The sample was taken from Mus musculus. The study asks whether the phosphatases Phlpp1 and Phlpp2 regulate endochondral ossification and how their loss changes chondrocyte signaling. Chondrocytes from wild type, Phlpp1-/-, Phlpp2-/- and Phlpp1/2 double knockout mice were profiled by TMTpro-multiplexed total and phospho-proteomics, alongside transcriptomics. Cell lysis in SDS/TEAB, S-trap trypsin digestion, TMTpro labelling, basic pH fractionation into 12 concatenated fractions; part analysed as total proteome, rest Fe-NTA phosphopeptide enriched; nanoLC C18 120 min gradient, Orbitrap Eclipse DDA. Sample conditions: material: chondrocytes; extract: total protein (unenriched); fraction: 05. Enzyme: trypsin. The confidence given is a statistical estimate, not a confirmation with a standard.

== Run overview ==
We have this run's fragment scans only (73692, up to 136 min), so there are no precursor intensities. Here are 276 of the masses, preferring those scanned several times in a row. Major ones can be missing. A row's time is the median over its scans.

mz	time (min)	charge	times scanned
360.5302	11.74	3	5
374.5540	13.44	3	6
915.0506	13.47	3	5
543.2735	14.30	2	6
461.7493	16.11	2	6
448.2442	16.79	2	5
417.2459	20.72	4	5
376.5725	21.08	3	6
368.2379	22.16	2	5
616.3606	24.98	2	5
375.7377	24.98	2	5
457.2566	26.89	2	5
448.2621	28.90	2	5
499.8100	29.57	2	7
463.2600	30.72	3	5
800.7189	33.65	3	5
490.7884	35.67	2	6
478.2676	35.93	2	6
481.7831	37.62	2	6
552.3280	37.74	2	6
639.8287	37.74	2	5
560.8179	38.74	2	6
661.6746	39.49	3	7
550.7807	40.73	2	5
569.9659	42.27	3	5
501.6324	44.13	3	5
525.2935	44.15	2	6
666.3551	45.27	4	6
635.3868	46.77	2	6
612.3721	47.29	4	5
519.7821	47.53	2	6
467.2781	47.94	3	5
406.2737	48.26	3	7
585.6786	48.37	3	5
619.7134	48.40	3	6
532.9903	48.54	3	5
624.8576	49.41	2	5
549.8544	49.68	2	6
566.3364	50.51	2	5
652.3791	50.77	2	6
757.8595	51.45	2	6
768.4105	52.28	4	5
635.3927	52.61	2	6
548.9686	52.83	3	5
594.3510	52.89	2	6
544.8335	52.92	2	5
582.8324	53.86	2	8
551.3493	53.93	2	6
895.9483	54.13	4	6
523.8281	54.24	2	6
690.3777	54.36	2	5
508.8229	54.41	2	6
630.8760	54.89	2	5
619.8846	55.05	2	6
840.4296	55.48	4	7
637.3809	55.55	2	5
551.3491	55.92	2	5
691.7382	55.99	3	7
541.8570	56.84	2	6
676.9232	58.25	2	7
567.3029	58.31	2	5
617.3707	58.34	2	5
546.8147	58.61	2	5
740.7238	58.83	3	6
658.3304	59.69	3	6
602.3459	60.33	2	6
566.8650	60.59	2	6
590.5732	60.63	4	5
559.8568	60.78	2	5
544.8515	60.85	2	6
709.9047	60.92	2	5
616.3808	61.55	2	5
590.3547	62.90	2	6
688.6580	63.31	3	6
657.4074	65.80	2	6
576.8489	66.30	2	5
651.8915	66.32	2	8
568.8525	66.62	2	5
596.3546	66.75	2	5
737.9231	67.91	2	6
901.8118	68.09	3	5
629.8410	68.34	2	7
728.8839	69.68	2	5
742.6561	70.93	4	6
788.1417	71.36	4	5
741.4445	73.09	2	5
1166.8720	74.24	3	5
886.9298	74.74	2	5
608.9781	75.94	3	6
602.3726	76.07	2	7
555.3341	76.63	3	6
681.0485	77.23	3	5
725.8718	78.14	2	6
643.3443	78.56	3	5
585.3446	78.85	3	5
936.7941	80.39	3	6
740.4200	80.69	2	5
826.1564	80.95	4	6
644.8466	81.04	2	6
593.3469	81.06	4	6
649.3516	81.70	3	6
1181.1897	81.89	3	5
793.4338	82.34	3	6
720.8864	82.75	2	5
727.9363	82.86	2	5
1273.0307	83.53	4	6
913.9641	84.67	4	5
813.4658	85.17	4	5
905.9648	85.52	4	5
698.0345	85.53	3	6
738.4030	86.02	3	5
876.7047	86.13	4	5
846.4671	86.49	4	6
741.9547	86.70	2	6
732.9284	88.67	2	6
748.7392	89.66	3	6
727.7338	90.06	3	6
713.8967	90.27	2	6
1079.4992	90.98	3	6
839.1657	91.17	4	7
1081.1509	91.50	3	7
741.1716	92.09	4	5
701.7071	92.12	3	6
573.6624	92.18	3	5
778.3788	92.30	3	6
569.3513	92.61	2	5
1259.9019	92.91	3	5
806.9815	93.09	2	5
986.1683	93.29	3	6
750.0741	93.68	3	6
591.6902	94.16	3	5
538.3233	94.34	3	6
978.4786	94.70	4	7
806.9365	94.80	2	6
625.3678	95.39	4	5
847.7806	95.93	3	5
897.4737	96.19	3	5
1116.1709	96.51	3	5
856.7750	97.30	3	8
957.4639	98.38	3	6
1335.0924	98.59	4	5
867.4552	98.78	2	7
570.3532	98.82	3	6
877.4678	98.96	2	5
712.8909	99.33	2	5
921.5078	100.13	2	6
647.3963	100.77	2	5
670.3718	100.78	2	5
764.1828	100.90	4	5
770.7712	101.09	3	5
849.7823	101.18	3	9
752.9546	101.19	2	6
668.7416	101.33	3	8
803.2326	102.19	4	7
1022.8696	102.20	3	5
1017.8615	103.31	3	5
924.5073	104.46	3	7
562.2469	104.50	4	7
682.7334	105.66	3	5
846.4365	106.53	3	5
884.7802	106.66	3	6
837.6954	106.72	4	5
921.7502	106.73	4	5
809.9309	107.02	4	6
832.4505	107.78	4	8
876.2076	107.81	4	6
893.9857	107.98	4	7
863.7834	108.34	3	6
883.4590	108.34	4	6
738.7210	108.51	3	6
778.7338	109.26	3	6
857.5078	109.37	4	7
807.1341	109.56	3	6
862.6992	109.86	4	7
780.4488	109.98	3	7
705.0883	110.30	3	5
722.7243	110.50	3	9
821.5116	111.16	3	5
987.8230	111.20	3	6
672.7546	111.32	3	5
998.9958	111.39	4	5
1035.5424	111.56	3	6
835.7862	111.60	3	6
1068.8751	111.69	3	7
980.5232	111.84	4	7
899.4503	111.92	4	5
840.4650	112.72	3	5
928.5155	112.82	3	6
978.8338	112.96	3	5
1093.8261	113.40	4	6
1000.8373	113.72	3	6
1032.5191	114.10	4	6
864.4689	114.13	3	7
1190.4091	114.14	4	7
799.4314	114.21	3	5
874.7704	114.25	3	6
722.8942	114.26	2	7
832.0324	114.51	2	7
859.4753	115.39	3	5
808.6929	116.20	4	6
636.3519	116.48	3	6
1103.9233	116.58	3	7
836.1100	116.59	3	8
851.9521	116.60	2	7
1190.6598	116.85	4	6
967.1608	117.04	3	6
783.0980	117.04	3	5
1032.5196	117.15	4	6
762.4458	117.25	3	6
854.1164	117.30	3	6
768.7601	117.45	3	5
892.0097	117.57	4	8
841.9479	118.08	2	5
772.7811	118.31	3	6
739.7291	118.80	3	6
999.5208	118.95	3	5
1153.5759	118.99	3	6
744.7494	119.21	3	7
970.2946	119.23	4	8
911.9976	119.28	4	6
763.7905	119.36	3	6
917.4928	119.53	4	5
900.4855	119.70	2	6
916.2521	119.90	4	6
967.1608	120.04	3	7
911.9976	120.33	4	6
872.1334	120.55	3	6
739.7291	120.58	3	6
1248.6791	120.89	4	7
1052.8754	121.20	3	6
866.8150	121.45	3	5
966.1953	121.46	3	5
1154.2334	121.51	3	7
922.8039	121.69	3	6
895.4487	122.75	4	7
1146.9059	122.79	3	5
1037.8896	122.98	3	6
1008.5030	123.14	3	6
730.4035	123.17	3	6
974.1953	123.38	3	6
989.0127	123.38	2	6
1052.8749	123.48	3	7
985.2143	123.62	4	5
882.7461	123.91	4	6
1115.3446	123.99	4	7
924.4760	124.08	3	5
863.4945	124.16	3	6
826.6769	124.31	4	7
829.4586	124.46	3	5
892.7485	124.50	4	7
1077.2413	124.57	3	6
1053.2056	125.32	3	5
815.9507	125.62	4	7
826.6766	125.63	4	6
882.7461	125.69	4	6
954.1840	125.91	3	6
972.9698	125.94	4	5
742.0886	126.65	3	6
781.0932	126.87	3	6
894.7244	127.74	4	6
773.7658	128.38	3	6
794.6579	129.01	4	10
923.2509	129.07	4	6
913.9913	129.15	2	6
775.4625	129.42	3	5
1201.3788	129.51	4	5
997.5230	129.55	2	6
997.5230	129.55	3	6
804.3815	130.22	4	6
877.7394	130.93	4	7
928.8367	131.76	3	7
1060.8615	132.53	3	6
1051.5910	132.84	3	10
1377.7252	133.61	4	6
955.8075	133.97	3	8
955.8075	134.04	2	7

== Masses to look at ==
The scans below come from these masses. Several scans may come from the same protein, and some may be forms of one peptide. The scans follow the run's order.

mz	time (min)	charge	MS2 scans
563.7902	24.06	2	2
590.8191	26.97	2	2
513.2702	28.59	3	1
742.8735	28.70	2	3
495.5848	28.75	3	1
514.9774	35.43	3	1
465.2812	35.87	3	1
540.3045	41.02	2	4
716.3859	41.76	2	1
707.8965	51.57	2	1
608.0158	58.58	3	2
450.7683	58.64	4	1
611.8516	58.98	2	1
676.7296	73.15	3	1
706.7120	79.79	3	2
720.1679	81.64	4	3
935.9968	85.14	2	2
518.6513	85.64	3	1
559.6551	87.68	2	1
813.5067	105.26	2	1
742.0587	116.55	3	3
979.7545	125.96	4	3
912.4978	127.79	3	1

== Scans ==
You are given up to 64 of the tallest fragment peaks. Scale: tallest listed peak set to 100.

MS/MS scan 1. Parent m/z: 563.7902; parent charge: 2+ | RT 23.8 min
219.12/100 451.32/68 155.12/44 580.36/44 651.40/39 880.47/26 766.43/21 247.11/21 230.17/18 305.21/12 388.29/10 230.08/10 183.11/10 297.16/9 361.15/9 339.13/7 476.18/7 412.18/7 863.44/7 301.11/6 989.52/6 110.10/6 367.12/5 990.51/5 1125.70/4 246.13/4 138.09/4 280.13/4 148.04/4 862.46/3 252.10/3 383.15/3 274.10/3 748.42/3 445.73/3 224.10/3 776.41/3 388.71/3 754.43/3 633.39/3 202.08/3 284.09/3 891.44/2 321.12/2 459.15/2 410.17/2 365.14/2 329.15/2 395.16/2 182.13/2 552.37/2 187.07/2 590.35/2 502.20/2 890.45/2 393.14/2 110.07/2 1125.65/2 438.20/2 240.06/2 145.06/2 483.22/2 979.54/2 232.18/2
Peptide call: M(ox)VNDAEK(tmtpro)
Match probability: 99%
Source protein: Endoplasmic reticulum chaperone BiP (Hspa5, P20029)
Fragment annotation: [(183.11, "b2-CH4SO+"), (187.07, "internal DA"), (202.08, "internal ND-CO"), (219.12, "a2+"), (230.08, "internal ND"), (247.11, "b2+"), (297.16, "b3-CH4SO+"), (301.11, "internal NDA"), (305.21, "intact tag"), (329.15, "internal VND"), (361.15, "b3+"), (412.18, "b4-CH4SO+"), (451.32, "y1+"), (459.15, "b4-NH3+"), (476.18, "b4+"), (483.22, "b5-CH4SO+"), (580.36, "y2+"), (633.39, "y3-H2O+"), (651.40, "y3+"), (748.42, "y4-H2O+"), (766.43, "y4+"), (862.46, "y5-H2O+"), (863.44, "y5-NH3+"), (880.47, "y5+"), (979.54, "y6+")]

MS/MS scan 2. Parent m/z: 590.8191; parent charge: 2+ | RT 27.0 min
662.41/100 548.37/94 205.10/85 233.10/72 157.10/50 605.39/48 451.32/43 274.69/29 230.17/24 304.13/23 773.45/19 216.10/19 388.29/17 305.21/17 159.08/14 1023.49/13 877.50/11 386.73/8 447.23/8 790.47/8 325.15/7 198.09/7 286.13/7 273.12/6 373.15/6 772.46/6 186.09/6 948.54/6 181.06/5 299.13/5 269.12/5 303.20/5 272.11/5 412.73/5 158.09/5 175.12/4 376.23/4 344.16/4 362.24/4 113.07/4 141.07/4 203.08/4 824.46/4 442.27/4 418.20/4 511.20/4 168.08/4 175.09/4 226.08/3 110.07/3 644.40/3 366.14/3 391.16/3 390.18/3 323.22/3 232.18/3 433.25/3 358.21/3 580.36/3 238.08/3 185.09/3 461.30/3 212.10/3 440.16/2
Peptide call: TMASQGGPK(tmtpro)
Match probability: 99%
Source protein: Conserved oligomeric Golgi complex subunit 3 (Cog3, Q8CI04)
Fragment annotation: [(141.07, "internal AS-H2O"), (158.09, "internal QG-CO"), (159.08, "internal AS"), (175.09, "internal MA-CO"), (186.09, "internal QG"), (198.09, "internal SQ-H2O"), (203.08, "internal MA"), (205.10, "a2+"), (212.10, "internal GGP"), (216.10, "internal SQ"), (233.10, "b2+"), (273.12, "internal SQG"), (304.13, "b3+"), (305.21, "intact tag"), (344.16, "internal ASQG"), (373.15, "b4-H2O+"), (391.16, "b4+"), (451.32, "y1+"), (548.37, "y2+"), (605.39, "y3+"), (644.40, "y4-H2O+"), (662.41, "y4+"), (773.45, "y5-NH3+"), (790.47, "y5+"), (877.50, "y6+"), (948.54, "y7+")]

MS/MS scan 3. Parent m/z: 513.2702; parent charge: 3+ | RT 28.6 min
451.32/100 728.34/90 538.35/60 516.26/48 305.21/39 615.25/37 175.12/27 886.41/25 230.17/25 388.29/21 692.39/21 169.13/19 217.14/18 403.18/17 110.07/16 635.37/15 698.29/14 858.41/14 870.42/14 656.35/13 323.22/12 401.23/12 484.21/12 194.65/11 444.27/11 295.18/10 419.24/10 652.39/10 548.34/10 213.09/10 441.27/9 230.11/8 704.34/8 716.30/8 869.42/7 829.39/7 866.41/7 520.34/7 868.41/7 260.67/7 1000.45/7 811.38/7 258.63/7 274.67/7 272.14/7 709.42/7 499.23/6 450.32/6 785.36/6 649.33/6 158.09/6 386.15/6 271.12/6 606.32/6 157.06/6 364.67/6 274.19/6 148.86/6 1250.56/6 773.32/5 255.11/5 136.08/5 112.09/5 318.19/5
Peptide call: IMRDPDTGNSK(tmtpro)
Match probability: 99%
Source protein: Splicing factor 3B subunit 4 (Sf3b4, Q8QZY9)
Fragment annotation: [(112.09, "immonium R-NH3"), (213.09, "internal DP"), (217.14, "a2+"), (258.63, "b4++"), (260.67, "y2-H2O++"), (272.14, "internal RD"), (305.21, "intact tag"), (318.19, "y3-NH3++"), (364.67, "b6++"), (401.23, "b3+"), (403.18, "internal MRD"), (451.32, "y1+"), (484.21, "internal RDPD"), (499.23, "b4-NH3+"), (516.26, "b4+"), (520.34, "y2-H2O+"), (538.35, "y2+"), (635.37, "y3-NH3+"), (652.39, "y3+"), (692.39, "y4-NH3+"), (704.34, "y10-NH3++"), (709.42, "y4+"), (728.34, "b6+"), (811.38, "b7-H2O+"), (829.39, "b7+"), (858.41, "a8+"), (886.41, "b8+"), (1000.45, "b9+")]

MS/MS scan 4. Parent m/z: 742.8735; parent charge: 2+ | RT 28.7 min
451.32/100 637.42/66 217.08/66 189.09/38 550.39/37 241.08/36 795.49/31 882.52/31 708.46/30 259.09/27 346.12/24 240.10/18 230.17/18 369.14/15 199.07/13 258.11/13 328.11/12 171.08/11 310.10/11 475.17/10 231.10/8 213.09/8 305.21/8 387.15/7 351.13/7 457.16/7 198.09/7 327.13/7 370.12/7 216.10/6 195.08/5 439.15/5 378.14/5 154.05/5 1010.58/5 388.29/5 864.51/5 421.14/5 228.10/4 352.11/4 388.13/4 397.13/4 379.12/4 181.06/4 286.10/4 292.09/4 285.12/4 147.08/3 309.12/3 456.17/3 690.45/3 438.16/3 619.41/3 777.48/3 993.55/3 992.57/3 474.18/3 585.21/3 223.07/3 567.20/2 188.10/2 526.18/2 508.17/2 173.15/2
Peptide call: SEEEQSSASVK(tmtpro)
Match probability: 99%
Source protein: Heterogeneous nuclear ribonucleoproteins C1/C2 (Hnrnpc, Q9Z204)
Fragment annotation: [(188.10, "internal QS-CO"), (189.09, "a2+"), (198.09, "internal QS-H2O"), (199.07, "b2-H2O+"), (216.10, "internal QS"), (217.08, "b2+"), (231.10, "internal EE-CO"), (240.10, "internal EQ-H2O"), (241.08, "internal EE-H2O"), (258.11, "internal EQ"), (259.09, "internal EE"), (305.21, "intact tag"), (328.11, "b3-H2O+"), (346.12, "b3+"), (369.14, "internal EEQ-H2O"), (370.12, "internal EEE-H2O"), (387.15, "internal EEQ"), (388.13, "internal EEE"), (451.32, "y1+"), (457.16, "b4-H2O+"), (474.18, "internal EEQS"), (475.17, "b4+"), (550.39, "y2+"), (585.21, "b5-H2O+"), (619.41, "y3-H2O+"), (637.42, "y3+"), (690.45, "y4-H2O+"), (708.46, "y4+"), (777.48, "y5-H2O+"), (795.49, "y5+"), (864.51, "y6-H2O+"), (882.52, "y6+"), (992.57, "y7-H2O+"), (993.55, "y7-NH3+"), (1010.58, "y7+")]

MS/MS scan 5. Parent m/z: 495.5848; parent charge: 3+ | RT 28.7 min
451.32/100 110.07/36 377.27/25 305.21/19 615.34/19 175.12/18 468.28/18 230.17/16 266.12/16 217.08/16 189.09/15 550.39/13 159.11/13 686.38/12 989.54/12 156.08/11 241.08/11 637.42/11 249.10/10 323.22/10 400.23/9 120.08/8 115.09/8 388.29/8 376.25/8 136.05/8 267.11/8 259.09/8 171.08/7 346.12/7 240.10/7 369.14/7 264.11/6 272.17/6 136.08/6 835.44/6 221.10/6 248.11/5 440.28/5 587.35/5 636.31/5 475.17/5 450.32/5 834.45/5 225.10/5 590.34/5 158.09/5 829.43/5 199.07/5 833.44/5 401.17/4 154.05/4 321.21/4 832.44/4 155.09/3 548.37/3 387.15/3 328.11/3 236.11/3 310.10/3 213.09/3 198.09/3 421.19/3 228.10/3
The same neutral mass as scan 4, in a different charge state and at about the same time. Shared peaks include that scan's b2+, b3+, b4+, y1+, y2+ and y3+.
Peptide call: SEEEQSSASVK(tmtpro)
Match probability: 99%
Source protein: Heterogeneous nuclear ribonucleoproteins C1/C2 (Hnrnpc, Q9Z204)
Fragment annotation: [(189.09, "a2+"), (199.07, "b2-H2O+"), (217.08, "b2+"), (305.21, "intact tag"), (328.11, "b3-H2O+"), (346.12, "b3+"), (369.14, "internal EEQ-H2O"), (387.15, "internal EEQ"), (451.32, "y1+"), (475.17, "b4+"), (550.39, "y2+"), (637.42, "y3+")]

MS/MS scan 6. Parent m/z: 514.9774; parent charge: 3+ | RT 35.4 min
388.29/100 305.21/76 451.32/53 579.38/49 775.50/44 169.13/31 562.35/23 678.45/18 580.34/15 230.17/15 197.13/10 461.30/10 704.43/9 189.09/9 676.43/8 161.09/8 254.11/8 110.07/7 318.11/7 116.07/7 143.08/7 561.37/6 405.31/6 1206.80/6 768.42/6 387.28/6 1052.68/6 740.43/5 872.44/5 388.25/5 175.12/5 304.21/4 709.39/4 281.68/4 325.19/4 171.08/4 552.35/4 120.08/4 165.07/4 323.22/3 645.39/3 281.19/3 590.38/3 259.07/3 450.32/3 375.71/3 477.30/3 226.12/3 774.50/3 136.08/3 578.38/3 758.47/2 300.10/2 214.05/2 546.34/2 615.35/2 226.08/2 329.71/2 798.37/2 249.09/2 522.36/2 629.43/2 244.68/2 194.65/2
Peptide call: STM(ox)K(tmtpro)PVQK(tmtpro)
Match probability: 99%
Source protein: Endoplasmic reticulum chaperone BiP (Hspa5, P20029)
Fragment annotation: [(161.09, "a2+"), (171.08, "b2-H2O+"), (189.09, "b2+"), (281.68, "y2-NH3++"), (305.21, "intact tag"), (318.11, "b3-H2O+"), (325.19, "internal PVQ"), (375.71, "b4-H2O++"), (388.25, "y4++"), (451.32, "y1+"), (561.37, "y2-H2O+"), (562.35, "y2-NH3+"), (579.38, "y2+"), (629.43, "internal K(tmtpro)PV"), (678.45, "y3+"), (704.43, "b4-CH4SO+"), (740.43, "a4+"), (758.47, "y4-NH3+"), (768.42, "b4+"), (775.50, "y4+")]

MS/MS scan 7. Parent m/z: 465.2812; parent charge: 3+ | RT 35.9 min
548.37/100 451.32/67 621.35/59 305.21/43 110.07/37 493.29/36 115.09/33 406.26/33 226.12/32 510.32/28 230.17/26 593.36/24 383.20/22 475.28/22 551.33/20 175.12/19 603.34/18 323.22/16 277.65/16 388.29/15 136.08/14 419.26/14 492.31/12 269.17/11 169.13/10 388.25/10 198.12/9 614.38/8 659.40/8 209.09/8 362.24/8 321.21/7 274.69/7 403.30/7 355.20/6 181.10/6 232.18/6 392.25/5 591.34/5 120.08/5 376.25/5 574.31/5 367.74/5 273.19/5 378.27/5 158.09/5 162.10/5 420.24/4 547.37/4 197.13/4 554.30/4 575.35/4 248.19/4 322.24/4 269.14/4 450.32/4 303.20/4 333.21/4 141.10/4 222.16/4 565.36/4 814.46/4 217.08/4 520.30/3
Peptide call: (tmtpro)-TSQPQPK(tmtpro)
Match probability: 85%
Source protein: Uncharacterized protein C11orf98 homolog (Q9D937)
Fragment annotation: [(198.12, "internal QP-CO"), (226.12, "internal QP"), (274.69, "y2++"), (305.21, "intact tag"), (378.27, "a1+"), (406.26, "b1+"), (451.32, "y1+"), (475.28, "b2-H2O+"), (493.29, "b2+"), (548.37, "y2+"), (593.36, "a3+"), (603.34, "b3-H2O+"), (621.35, "b3+"), (659.40, "y3-NH3+")]

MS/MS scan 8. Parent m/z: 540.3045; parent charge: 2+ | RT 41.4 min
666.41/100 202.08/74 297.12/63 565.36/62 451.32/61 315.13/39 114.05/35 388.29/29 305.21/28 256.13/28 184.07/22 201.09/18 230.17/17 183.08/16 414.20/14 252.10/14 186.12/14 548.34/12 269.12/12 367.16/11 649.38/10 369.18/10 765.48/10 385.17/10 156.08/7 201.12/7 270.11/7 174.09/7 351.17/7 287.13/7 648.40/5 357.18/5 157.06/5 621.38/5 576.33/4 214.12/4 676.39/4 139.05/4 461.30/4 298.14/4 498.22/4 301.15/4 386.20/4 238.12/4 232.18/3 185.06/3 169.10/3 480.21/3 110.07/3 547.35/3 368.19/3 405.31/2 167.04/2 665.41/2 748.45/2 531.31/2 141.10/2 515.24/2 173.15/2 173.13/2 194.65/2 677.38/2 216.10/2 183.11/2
Peptide call: (ac)-ASNVTNK(tmtpro)
Match probability: 99%
Source protein: Heterogeneous nuclear ribonucleoproteins C1/C2 (Hnrnpc, Q9Z204)
Fragment annotation: [(114.05, "b1+"), (173.13, "internal VT-CO"), (174.09, "internal SN-CO"), (183.08, "b2-H2O+"), (183.11, "internal VT-H2O"), (184.07, "internal SN-H2O"), (186.12, "internal NV-CO"), (201.09, "b2+"), (201.12, "internal VT"), (202.08, "internal SN"), (214.12, "internal NV"), (216.10, "internal TN"), (287.13, "a3+"), (297.12, "b3-H2O+"), (301.15, "internal SNV"), (305.21, "intact tag"), (315.13, "b3+"), (386.20, "a4+"), (414.20, "b4+"), (451.32, "y1+"), (498.22, "b5-NH3+"), (515.24, "b5+"), (547.35, "y2-H2O+"), (548.34, "y2-NH3+"), (565.36, "y2+"), (648.40, "y3-H2O+"), (649.38, "y3-NH3+"), (666.41, "y3+"), (748.45, "y4-NH3+"), (765.48, "y4+")]

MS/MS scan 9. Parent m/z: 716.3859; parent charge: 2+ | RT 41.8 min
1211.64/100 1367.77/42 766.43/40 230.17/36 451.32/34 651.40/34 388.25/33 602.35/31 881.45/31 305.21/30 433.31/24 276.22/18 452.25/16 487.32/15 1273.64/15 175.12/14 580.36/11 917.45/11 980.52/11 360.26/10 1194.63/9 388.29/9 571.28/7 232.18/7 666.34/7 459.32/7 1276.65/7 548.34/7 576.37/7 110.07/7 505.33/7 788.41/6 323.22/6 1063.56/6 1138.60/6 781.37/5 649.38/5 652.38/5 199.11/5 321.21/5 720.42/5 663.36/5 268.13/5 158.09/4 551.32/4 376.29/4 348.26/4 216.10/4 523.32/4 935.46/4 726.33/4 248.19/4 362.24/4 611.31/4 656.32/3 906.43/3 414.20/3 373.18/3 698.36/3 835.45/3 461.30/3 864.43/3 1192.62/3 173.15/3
Against scan 1, the neutral mass is about 305.19 Da heavier. The peaks in common include that scan's y1+, y2+, y3+ and y4+. Moved by the same mass: that scan's b3+ to 666.34, b4+ to 781.37.
Peptide call: (tmtpro)-M(ox)VN(deam)DAEK(tmtpro)
Match probability: 99%
Source protein: Endoplasmic reticulum chaperone BiP (Hspa5, P20029)
Fragment annotation: [(305.21, "intact tag"), (433.31, "y1-H2O+"), (451.32, "y1+"), (452.25, "b1+"), (487.32, "b2-CH4SO+"), (523.32, "a2+"), (551.32, "b2+"), (580.36, "y2+"), (602.35, "b3-CH4SO+"), (651.40, "y3+"), (666.34, "b3+"), (766.43, "y4+"), (781.37, "b4+"), (788.41, "b5-CH4SO+"), (864.43, "y5-NH3+"), (881.45, "y5+"), (917.45, "b6-CH4SO+"), (980.52, "y6+")]

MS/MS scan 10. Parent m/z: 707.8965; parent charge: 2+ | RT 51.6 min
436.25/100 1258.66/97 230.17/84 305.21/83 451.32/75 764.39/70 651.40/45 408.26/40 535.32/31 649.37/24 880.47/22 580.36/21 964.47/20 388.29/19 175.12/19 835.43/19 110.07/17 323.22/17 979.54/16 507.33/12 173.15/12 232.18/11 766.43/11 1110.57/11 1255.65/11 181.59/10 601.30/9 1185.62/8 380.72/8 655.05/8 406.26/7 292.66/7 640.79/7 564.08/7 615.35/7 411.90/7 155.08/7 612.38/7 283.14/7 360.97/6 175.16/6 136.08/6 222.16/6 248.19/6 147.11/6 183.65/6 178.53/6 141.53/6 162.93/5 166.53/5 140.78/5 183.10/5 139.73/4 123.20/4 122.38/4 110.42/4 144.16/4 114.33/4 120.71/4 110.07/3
Against scan 1, this peptide measures about 288.21 Da heavier. Shared peaks include scan 1's y1+, y2+, y3+, y4+, y5+ and y6+. Shifted by that mass: that scan's b2+ to 535.32, b3+ to 649.37, b4+ to 764.39.
Peptide call: (tmtpro)-MVNDAEK(tmtpro)
Match probability: 99%
Source protein: Endoplasmic reticulum chaperone BiP (Hspa5, P20029)
Fragment annotation: [(305.21, "intact tag"), (408.26, "a1+"), (436.25, "b1+"), (451.32, "y1+"), (507.33, "a2+"), (535.32, "b2+"), (580.36, "y2+"), (649.37, "b3+"), (651.40, "y3+"), (764.39, "b4+"), (766.43, "y4+"), (835.43, "b5+"), (880.47, "y5+"), (964.47, "b6+"), (979.54, "y6+")]

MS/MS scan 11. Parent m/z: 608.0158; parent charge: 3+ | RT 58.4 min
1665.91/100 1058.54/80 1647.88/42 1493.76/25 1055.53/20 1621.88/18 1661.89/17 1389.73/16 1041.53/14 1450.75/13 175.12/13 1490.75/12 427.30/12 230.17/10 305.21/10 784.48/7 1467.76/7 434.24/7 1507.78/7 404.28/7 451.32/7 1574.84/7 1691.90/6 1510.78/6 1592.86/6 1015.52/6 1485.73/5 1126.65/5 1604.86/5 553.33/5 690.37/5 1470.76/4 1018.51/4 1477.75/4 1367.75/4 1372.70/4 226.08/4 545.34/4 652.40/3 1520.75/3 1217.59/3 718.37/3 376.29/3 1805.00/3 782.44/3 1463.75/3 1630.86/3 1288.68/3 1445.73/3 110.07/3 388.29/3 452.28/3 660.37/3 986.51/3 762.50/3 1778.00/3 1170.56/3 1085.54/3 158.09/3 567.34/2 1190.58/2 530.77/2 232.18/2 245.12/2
Peptide call: (tmtpro)-VYEGERPLTK(tmtpro) + a sodium ion in place of a proton (+21.982 Da) (site open)
Match probability: 40%
Source protein: Endoplasmic reticulum chaperone BiP (Hspa5, P20029), if the peptide is right
Fragment annotation: [(305.21, "intact tag"), (376.29, "a1+"), (404.28, "b1+"), (451.32, "y1+"), (530.77, "b6++"), (567.34, "b2+"), (690.37, "a3+"), (718.37, "b3+"), (762.50, "y4+")]

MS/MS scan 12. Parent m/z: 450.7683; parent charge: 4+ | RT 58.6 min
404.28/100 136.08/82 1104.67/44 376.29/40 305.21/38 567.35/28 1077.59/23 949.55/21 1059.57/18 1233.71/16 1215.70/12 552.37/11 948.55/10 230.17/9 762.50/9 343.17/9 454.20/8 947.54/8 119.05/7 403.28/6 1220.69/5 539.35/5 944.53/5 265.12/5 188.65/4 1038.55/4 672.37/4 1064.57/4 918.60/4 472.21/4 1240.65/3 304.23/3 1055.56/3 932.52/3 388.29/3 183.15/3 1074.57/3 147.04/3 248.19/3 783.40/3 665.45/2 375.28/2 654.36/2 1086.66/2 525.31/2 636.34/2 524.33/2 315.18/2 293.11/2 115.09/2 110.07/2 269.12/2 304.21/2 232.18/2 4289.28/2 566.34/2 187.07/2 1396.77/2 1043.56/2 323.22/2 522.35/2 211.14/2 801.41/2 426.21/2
Peptide call: (tmtpro)-VYEGERPLTK(tmtpro)
Match probability: 99%
Source protein: Endoplasmic reticulum chaperone BiP (Hspa5, P20029)
Fragment annotation: [(136.08, "immonium Y"), (183.15, "internal PL-CO"), (187.07, "internal EG"), (211.14, "internal PL"), (265.12, "internal YE-CO"), (293.11, "internal YE"), (305.21, "intact tag"), (343.17, "internal GER"), (376.29, "a1+"), (404.28, "b1+"), (472.21, "internal EGER"), (524.33, "y6++"), (539.35, "a2+"), (552.37, "y2+"), (567.35, "b2+"), (665.45, "y3+"), (762.50, "y4+"), (918.60, "y5+"), (1038.55, "b6+"), (1086.66, "y7-H2O+"), (1104.67, "y7+"), (1215.70, "y8-H2O+"), (1233.71, "y8+"), (1396.77, "y9+")]

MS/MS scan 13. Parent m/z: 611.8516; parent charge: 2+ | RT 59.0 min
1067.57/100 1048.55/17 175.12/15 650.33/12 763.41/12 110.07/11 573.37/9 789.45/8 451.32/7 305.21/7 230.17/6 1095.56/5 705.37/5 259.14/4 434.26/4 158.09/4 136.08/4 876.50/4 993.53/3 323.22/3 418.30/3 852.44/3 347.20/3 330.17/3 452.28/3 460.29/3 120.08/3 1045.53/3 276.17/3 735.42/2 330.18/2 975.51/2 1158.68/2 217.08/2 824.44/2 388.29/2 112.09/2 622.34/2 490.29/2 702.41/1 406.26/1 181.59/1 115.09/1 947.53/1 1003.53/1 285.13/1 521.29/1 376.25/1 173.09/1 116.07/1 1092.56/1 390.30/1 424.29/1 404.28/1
Peptide call: (tmtpro)-ESELLATR
Match probability: 99%
Source protein: Early endosome antigen 1 (Eea1, Q8BL66)
Fragment annotation: [(112.09, "immonium R-NH3"), (158.09, "y1-NH3+"), (175.12, "y1+"), (259.14, "y2-NH3+"), (276.17, "y2+"), (305.21, "intact tag"), (330.17, "internal SEL"), (330.18, "y3-NH3+"), (347.20, "y3+"), (406.26, "a1+"), (434.26, "b1+"), (460.29, "y4+"), (521.29, "b2+"), (573.37, "y5+"), (622.34, "a3+"), (650.33, "b3+"), (702.41, "y6+"), (735.42, "a4+"), (763.41, "b4+"), (789.45, "y7+"), (876.50, "b5+"), (947.53, "b6+")]

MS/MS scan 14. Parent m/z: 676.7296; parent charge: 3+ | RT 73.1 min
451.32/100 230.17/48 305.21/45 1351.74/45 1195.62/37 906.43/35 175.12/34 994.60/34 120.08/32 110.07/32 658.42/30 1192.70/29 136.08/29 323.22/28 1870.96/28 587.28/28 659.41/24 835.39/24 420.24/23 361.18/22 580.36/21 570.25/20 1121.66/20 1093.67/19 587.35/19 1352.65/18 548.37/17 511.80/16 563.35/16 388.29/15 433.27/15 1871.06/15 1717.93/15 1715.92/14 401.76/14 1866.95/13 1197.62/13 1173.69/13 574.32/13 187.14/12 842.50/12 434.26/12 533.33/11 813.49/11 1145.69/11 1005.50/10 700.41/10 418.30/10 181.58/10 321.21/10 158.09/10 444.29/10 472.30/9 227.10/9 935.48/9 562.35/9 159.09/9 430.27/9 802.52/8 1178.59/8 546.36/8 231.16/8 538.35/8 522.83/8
Peptide call: (tmtpro)-RQQILTEFQEK(tmtpro)
Match probability: 99%
Source protein: Serine protease inhibitor A3N (Serpina3n, Q91WP6)
Fragment annotation: [(120.08, "immonium F"), (231.16, "b1++"), (305.21, "intact tag"), (451.32, "y1+"), (472.30, "b5++"), (522.83, "b6++"), (562.35, "y2-H2O+"), (580.36, "y2+"), (587.35, "b7++"), (700.41, "b3-NH3+"), (813.49, "b4-NH3+"), (1145.69, "a7+"), (1173.69, "b7+")]

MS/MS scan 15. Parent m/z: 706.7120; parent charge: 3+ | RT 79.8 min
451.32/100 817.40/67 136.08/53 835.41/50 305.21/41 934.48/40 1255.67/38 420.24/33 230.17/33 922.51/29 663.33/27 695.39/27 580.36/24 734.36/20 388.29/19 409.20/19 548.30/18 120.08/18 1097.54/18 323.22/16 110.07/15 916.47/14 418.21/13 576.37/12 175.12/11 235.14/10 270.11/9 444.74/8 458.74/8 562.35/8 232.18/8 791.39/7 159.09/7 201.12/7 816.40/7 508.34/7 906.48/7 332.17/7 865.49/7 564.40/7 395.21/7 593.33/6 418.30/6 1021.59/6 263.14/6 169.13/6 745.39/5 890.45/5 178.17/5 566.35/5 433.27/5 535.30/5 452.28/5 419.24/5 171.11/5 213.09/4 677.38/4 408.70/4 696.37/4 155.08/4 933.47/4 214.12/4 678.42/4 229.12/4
Peptide call: (tmtpro)-N(deam)QDATVYVGGLDEK(tmtpro)
Match probability: 99%
Source protein: Splicing factor 3B subunit 4 (Sf3b4, Q8QZY9)
Fragment annotation: [(136.08, "immonium Y"), (171.11, "internal GL"), (201.12, "internal TV"), (214.12, "internal VGG"), (229.12, "internal LD"), (235.14, "internal VY-CO"), (263.14, "internal VY"), (305.21, "intact tag"), (420.24, "b1+"), (451.32, "y1+"), (548.30, "b2+"), (562.35, "y2-H2O+"), (580.36, "y2+"), (663.33, "b3+"), (677.38, "y3-H2O+"), (695.39, "y3+"), (734.36, "b4+"), (817.40, "b5-H2O+"), (835.41, "b5+"), (865.49, "y5+"), (906.48, "a6+"), (916.47, "b6-H2O+"), (922.51, "y6+"), (934.48, "b6+"), (1021.59, "y7+"), (1097.54, "b7+")]

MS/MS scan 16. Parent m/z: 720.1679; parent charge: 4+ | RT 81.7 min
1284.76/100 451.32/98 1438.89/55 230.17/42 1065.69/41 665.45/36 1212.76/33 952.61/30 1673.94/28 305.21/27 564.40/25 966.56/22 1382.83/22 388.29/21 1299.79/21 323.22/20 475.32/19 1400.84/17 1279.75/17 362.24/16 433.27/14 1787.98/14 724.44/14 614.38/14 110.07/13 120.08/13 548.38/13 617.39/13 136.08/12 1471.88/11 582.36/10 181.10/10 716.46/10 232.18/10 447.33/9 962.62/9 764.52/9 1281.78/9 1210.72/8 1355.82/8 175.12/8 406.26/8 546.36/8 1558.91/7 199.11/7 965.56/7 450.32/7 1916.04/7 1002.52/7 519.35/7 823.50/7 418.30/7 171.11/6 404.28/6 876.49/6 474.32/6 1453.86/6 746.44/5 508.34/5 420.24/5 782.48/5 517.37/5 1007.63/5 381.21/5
Peptide call: (tmtpro)-K(tmtpro)SQIFSTASDNQPTVTIK(tmtpro)
Match probability: 99%
Source protein: Endoplasmic reticulum chaperone BiP (Hspa5, P20029)
Fragment annotation: [(120.08, "immonium F"), (171.11, "internal PT-CO"), (181.10, "internal PT-H2O"), (199.11, "internal PT"), (305.21, "intact tag"), (451.32, "y1+"), (564.40, "y2+"), (665.45, "y3+"), (764.52, "y4+"), (952.61, "b3+"), (962.62, "y6+"), (1065.69, "b4+"), (1212.76, "b5+"), (1281.78, "b6-H2O+"), (1299.79, "b6+"), (1382.83, "b7-H2O+"), (1400.84, "b7+"), (1453.86, "b8-H2O+"), (1471.88, "b8+"), (1558.91, "b9+"), (1673.94, "b10+"), (1787.98, "b11+"), (1916.04, "b12+")]

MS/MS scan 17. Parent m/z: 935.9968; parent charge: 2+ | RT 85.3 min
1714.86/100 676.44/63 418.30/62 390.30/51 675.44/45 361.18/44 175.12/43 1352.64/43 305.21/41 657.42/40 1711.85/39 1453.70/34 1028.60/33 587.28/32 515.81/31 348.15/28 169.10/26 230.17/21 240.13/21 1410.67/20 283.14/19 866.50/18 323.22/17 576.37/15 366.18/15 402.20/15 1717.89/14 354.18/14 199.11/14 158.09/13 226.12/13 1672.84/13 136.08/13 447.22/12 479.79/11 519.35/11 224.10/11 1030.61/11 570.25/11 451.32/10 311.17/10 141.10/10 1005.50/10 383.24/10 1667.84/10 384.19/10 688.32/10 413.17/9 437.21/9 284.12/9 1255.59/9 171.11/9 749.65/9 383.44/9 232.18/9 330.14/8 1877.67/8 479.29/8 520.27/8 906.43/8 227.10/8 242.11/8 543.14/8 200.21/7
Peptide call: (tmtpro)-ITPSYVAFTPEGER
Match probability: 99%
Source protein: Endoplasmic reticulum chaperone BiP (Hspa5, P20029)
Fragment annotation: [(136.08, "immonium Y"), (158.09, "y1-NH3+"), (175.12, "y1+"), (284.12, "internal PEG"), (305.21, "intact tag"), (330.14, "internal PSY-H2O"), (348.15, "internal PSY"), (361.18, "y3+"), (390.30, "a1+"), (413.17, "internal PEGE"), (418.30, "b1+"), (447.22, "internal PSYV"), (519.35, "b2+"), (570.25, "y5-NH3+"), (587.28, "y5+"), (688.32, "y6+"), (866.50, "b5+"), (906.43, "y8+"), (1005.50, "y9+"), (1255.59, "y11+"), (1352.64, "y12+"), (1453.70, "y13+")]

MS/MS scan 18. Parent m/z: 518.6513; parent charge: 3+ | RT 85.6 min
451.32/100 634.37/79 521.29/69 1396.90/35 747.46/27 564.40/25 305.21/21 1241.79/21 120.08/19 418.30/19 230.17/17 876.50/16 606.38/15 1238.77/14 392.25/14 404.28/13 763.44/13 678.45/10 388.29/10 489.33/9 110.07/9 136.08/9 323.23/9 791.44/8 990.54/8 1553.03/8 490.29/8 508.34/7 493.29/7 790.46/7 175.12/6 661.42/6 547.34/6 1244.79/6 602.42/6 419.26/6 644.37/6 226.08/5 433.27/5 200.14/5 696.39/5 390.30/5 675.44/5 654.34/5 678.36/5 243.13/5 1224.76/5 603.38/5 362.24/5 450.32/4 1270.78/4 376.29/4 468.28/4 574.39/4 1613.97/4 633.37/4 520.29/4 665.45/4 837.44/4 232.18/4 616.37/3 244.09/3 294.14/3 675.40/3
Peptide call: (tmtpro)-SEILENIK(tmtpro)
Match probability: 99%
Source protein: Early endosome antigen 1 (Eea1, Q8BL66)
Fragment annotation: [(226.08, "internal EN-H2O"), (243.13, "internal EI"), (244.09, "internal EN"), (305.21, "intact tag"), (392.25, "b1+"), (451.32, "y1+"), (493.29, "a2+"), (521.29, "b2+"), (564.40, "y2+"), (606.38, "a3+"), (616.37, "b3-H2O+"), (634.37, "b3+"), (661.42, "y3-NH3+"), (678.45, "y3+"), (747.46, "b4+"), (790.46, "y4-NH3+"), (876.50, "b5+"), (990.54, "b6+")]

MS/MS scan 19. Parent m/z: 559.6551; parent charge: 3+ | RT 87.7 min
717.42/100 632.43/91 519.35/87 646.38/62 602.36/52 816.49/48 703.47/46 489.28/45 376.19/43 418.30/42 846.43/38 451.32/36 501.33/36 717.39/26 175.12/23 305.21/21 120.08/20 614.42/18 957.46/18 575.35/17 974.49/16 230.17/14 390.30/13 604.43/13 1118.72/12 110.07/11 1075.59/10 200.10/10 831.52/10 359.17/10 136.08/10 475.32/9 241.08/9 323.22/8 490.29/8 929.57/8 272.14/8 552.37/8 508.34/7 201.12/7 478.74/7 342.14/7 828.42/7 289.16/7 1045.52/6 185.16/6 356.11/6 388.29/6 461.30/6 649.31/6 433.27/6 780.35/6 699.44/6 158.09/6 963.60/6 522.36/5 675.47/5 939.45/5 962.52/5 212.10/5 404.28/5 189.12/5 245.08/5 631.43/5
Peptide call: (tmtpro)-LTLAQEDLISNR
Match probability: 99%
Source protein: Early endosome antigen 1 (Eea1, Q8BL66)
Fragment annotation: [(158.09, "y1-NH3+"), (175.12, "y1+"), (200.10, "internal AQ"), (201.12, "internal IS"), (245.08, "internal ED"), (272.14, "y2-NH3+"), (289.16, "y2+"), (305.21, "intact tag"), (359.17, "y3-NH3+"), (376.19, "y3+"), (390.30, "a1+"), (418.30, "b1+"), (478.74, "y8-H2O++"), (489.28, "y4+"), (501.33, "b2-H2O+"), (519.35, "b2+"), (602.36, "y5+"), (604.43, "a3+"), (614.42, "b3-H2O+"), (632.43, "b3+"), (675.47, "a4+"), (703.47, "b4+"), (717.39, "y6+"), (828.42, "y7-H2O+"), (831.52, "b5+"), (846.43, "y7+"), (957.46, "y8-NH3+"), (974.49, "y8+"), (1045.52, "y9+"), (1075.59, "b7+")]

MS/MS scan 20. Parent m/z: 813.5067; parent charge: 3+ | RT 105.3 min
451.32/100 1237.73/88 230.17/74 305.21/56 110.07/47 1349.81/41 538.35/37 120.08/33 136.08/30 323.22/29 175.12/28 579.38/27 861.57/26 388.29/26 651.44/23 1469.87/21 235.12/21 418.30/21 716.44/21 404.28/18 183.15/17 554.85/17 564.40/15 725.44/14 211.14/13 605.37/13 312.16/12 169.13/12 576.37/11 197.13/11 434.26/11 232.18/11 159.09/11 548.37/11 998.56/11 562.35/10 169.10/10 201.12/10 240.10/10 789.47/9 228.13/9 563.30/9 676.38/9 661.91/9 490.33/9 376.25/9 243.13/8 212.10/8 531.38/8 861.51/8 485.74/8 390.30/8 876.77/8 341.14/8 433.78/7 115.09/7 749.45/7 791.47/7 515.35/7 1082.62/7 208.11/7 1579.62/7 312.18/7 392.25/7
Peptide call: (tmtpro)-K(tmtpro)ELEEIVQPIISK(tmtpro)
Match probability: 98%
Source protein: Endoplasmic reticulum chaperone BiP (Hspa5, P20029)
Fragment annotation: [(305.21, "intact tag"), (433.78, "b2++"), (451.32, "y1+"), (490.33, "b3++"), (538.35, "y2+"), (554.85, "b4++"), (651.44, "y3+"), (716.44, "b7-H2O++"), (725.44, "b7++"), (789.47, "b8++"), (861.57, "y5+"), (1237.73, "b5+")]

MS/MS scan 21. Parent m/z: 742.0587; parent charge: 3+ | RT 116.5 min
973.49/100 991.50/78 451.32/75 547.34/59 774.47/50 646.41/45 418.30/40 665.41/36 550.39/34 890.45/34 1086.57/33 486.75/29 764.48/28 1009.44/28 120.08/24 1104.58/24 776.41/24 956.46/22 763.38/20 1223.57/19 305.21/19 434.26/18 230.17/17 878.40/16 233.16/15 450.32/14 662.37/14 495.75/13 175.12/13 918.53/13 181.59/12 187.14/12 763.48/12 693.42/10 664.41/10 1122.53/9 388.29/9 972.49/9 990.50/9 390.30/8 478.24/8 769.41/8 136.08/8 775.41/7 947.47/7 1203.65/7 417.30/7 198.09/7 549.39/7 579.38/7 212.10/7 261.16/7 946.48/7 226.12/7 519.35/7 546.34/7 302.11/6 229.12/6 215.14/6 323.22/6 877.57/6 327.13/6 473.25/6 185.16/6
Peptide call: (tmtpro)-ELVQVQTLMDNMTLER
Match probability: 99%
Source protein: Early endosome antigen 1 (Eea1, Q8BL66)
Fragment annotation: [(175.12, "y1+"), (305.21, "intact tag"), (434.26, "b1+"), (519.35, "a2+"), (547.34, "b2+"), (646.41, "b3+"), (763.38, "y6+"), (774.47, "b4+"), (878.40, "y7+"), (1009.44, "y8+"), (1122.53, "y9+"), (1223.57, "y10+")]

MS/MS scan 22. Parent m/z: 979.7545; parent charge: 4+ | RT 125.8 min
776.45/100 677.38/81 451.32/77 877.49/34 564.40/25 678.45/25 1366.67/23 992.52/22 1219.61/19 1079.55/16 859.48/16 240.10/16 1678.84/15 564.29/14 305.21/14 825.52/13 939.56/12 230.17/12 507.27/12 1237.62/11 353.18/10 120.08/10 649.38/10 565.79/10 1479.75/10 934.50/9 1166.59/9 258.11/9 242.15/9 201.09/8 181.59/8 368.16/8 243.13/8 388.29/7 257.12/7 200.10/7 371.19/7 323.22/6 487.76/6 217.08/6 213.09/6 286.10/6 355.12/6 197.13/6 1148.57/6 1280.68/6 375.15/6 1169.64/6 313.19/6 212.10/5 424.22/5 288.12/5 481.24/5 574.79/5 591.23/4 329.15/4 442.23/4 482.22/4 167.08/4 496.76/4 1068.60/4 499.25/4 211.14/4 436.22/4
Peptide call: (tmtpro)-SDGLVTDSSAELQALEQQLEEAQTENFNIK(tmtpro)
Match probability: 99%
Source protein: Early endosome antigen 1 (Eea1, Q8BL66)
Fragment annotation: [(120.08, "immonium F"), (200.10, "internal QA"), (201.09, "internal AE"), (217.08, "internal TD"), (240.10, "internal EQ-H2O"), (242.15, "internal LQ"), (243.13, "internal EL"), (257.12, "internal QQ"), (258.11, "internal EQ"), (288.12, "internal SAE"), (305.21, "intact tag"), (313.19, "internal LQA"), (329.15, "internal EAQ"), (353.18, "internal ELQ-H2O"), (371.19, "internal ELQ"), (375.15, "internal SSAE"), (442.23, "internal AELQ"), (451.32, "y1+"), (499.25, "internal LEQQ"), (507.27, "b2+"), (564.29, "b3+"), (564.40, "y2+"), (649.38, "a4+"), (677.38, "b4+"), (678.45, "y3+"), (776.45, "b5+"), (825.52, "y4+"), (859.48, "b6-H2O+"), (877.49, "b6+"), (934.50, "y13++"), (939.56, "y5+"), (992.52, "b7+"), (1068.60, "y6+"), (1079.55, "b8+"), (1148.57, "b9-H2O+"), (1166.59, "b9+"), (1169.64, "y7+"), (1219.61, "b10-H2O+"), (1237.62, "b10+"), (1280.68, "y8-NH3+"), (1366.67, "b11+"), (1479.75, "b12+"), (1678.84, "b14+")]

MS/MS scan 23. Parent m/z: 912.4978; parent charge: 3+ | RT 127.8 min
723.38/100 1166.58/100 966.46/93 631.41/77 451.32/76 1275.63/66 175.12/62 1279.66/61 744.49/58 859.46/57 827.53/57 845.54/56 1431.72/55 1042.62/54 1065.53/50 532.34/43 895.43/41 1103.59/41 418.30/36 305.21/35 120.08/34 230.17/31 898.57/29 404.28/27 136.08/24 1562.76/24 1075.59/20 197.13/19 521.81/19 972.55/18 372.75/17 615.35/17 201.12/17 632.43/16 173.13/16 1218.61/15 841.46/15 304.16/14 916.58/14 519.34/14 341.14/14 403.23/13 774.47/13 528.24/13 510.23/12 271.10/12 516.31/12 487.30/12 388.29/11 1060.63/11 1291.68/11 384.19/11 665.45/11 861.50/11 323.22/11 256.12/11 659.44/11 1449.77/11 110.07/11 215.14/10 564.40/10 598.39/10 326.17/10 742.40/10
Peptide call: (tmtpro)-VQVLTAGSLMGVGDMISQQLVER
Match probability: 99%
Source protein: Mitochondrial inner membrane protein Mpv17 (Mpv17, P19258)
Fragment annotation: [(173.13, "internal SL-CO"), (175.12, "y1+"), (197.13, "internal LT-H2O"), (201.12, "internal SL"), (215.14, "internal LT"), (304.16, "y2+"), (305.21, "intact tag"), (403.23, "y3+"), (404.28, "b1+"), (516.31, "y4+"), (532.34, "b2+"), (631.41, "b3+"), (744.49, "b4+"), (827.53, "b5-H2O+"), (841.46, "y7-H2O+"), (845.54, "b5+"), (859.46, "y7+"), (898.57, "b6-H2O+"), (916.58, "b6+"), (972.55, "y8+"), (1042.62, "b8-H2O+"), (1060.63, "b8+"), (1103.59, "y9+"), (1218.61, "y10+"), (1275.63, "y11+"), (1431.72, "y13+"), (1562.76, "y14+")]

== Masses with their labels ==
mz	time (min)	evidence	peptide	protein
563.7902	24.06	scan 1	M(ox)VNDAEK(tmtpro)	Hspa5
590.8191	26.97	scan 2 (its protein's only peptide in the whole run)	TMASQGGPK(tmtpro)	Cog3 (rests on one peptide)
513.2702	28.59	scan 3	IMRDPDTGNSK(tmtpro)	Sf3b4
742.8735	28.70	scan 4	SEEEQSSASVK(tmtpro)	Hnrnpc
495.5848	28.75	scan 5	SEEEQSSASVK(tmtpro)	Hnrnpc
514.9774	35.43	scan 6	STM(ox)K(tmtpro)PVQK(tmtpro)	Hspa5
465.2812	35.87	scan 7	(tmtpro)-TSQPQPK(tmtpro)	Uncharacterized protein C11orf98 homolog (Q9D937)
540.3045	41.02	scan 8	(ac)-ASNVTNK(tmtpro)	Hnrnpc
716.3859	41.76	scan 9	(tmtpro)-M(ox)VN(deam)DAEK(tmtpro)	Hspa5
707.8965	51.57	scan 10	(tmtpro)-MVNDAEK(tmtpro)	Hspa5
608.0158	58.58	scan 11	(tmtpro)-VYEGERPLTK(tmtpro) plus a sodium ion in place of a proton (+21.982 Da), site not determined (only a guess)	Hspa5, if the peptide is right
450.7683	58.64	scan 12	(tmtpro)-VYEGERPLTK(tmtpro)	Hspa5
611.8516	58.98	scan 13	(tmtpro)-ESELLATR	Eea1
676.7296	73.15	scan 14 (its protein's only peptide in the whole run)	(tmtpro)-RQQILTEFQEK(tmtpro)	Serpina3n (rests on one peptide)
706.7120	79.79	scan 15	(tmtpro)-N(deam)QDATVYVGGLDEK(tmtpro)	Sf3b4
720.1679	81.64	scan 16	(tmtpro)-K(tmtpro)SQIFSTASDNQPTVTIK(tmtpro)	Hspa5
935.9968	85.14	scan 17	(tmtpro)-ITPSYVAFTPEGER	Hspa5
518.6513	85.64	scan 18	(tmtpro)-SEILENIK(tmtpro)	Eea1
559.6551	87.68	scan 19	(tmtpro)-LTLAQEDLISNR	Eea1
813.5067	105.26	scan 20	(tmtpro)-K(tmtpro)ELEEIVQPIISK(tmtpro)	Hspa5
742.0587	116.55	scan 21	(tmtpro)-ELVQVQTLMDNMTLER	Eea1
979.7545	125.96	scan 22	(tmtpro)-SDGLVTDSSAELQALEQQLEEAQTENFNIK(tmtpro)	Eea1
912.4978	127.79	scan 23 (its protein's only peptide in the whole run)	(tmtpro)-VQVLTAGSLMGVGDMISQQLVER	Mpv17 (rests on one peptide)

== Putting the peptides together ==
- Scans 1, 6, 9, 10, 12, 16, 17 and 20: 6 peptides of Endoplasmic reticulum chaperone BiP (Hspa5, P20029). These scans cover residues 62-75, 338-345, 448-475, 542-548 and 622-634 of its 655 residues. Scan 11 may belong here too.
- Scans 3 and 15: 2 peptides of Splicing factor 3B subunit 4 (Sf3b4, Q8QZY9). These scans cover residues 10-23 and 132-142 of its 424 residues.
- Scans 4, 5 and 8: 2 peptides of Heterogeneous nuclear ribonucleoproteins C1/C2 (Hnrnpc, Q9Z204). These scans cover residues 2-8 and 241-251 of its 313 residues.
- Scans 13, 18, 19, 21 and 22: 5 peptides of Early endosome antigen 1 (Eea1, Q8BL66). These scans cover residues 126-155, 229-244, 792-799, 1039-1046 and 1056-1067 of its 1411 residues.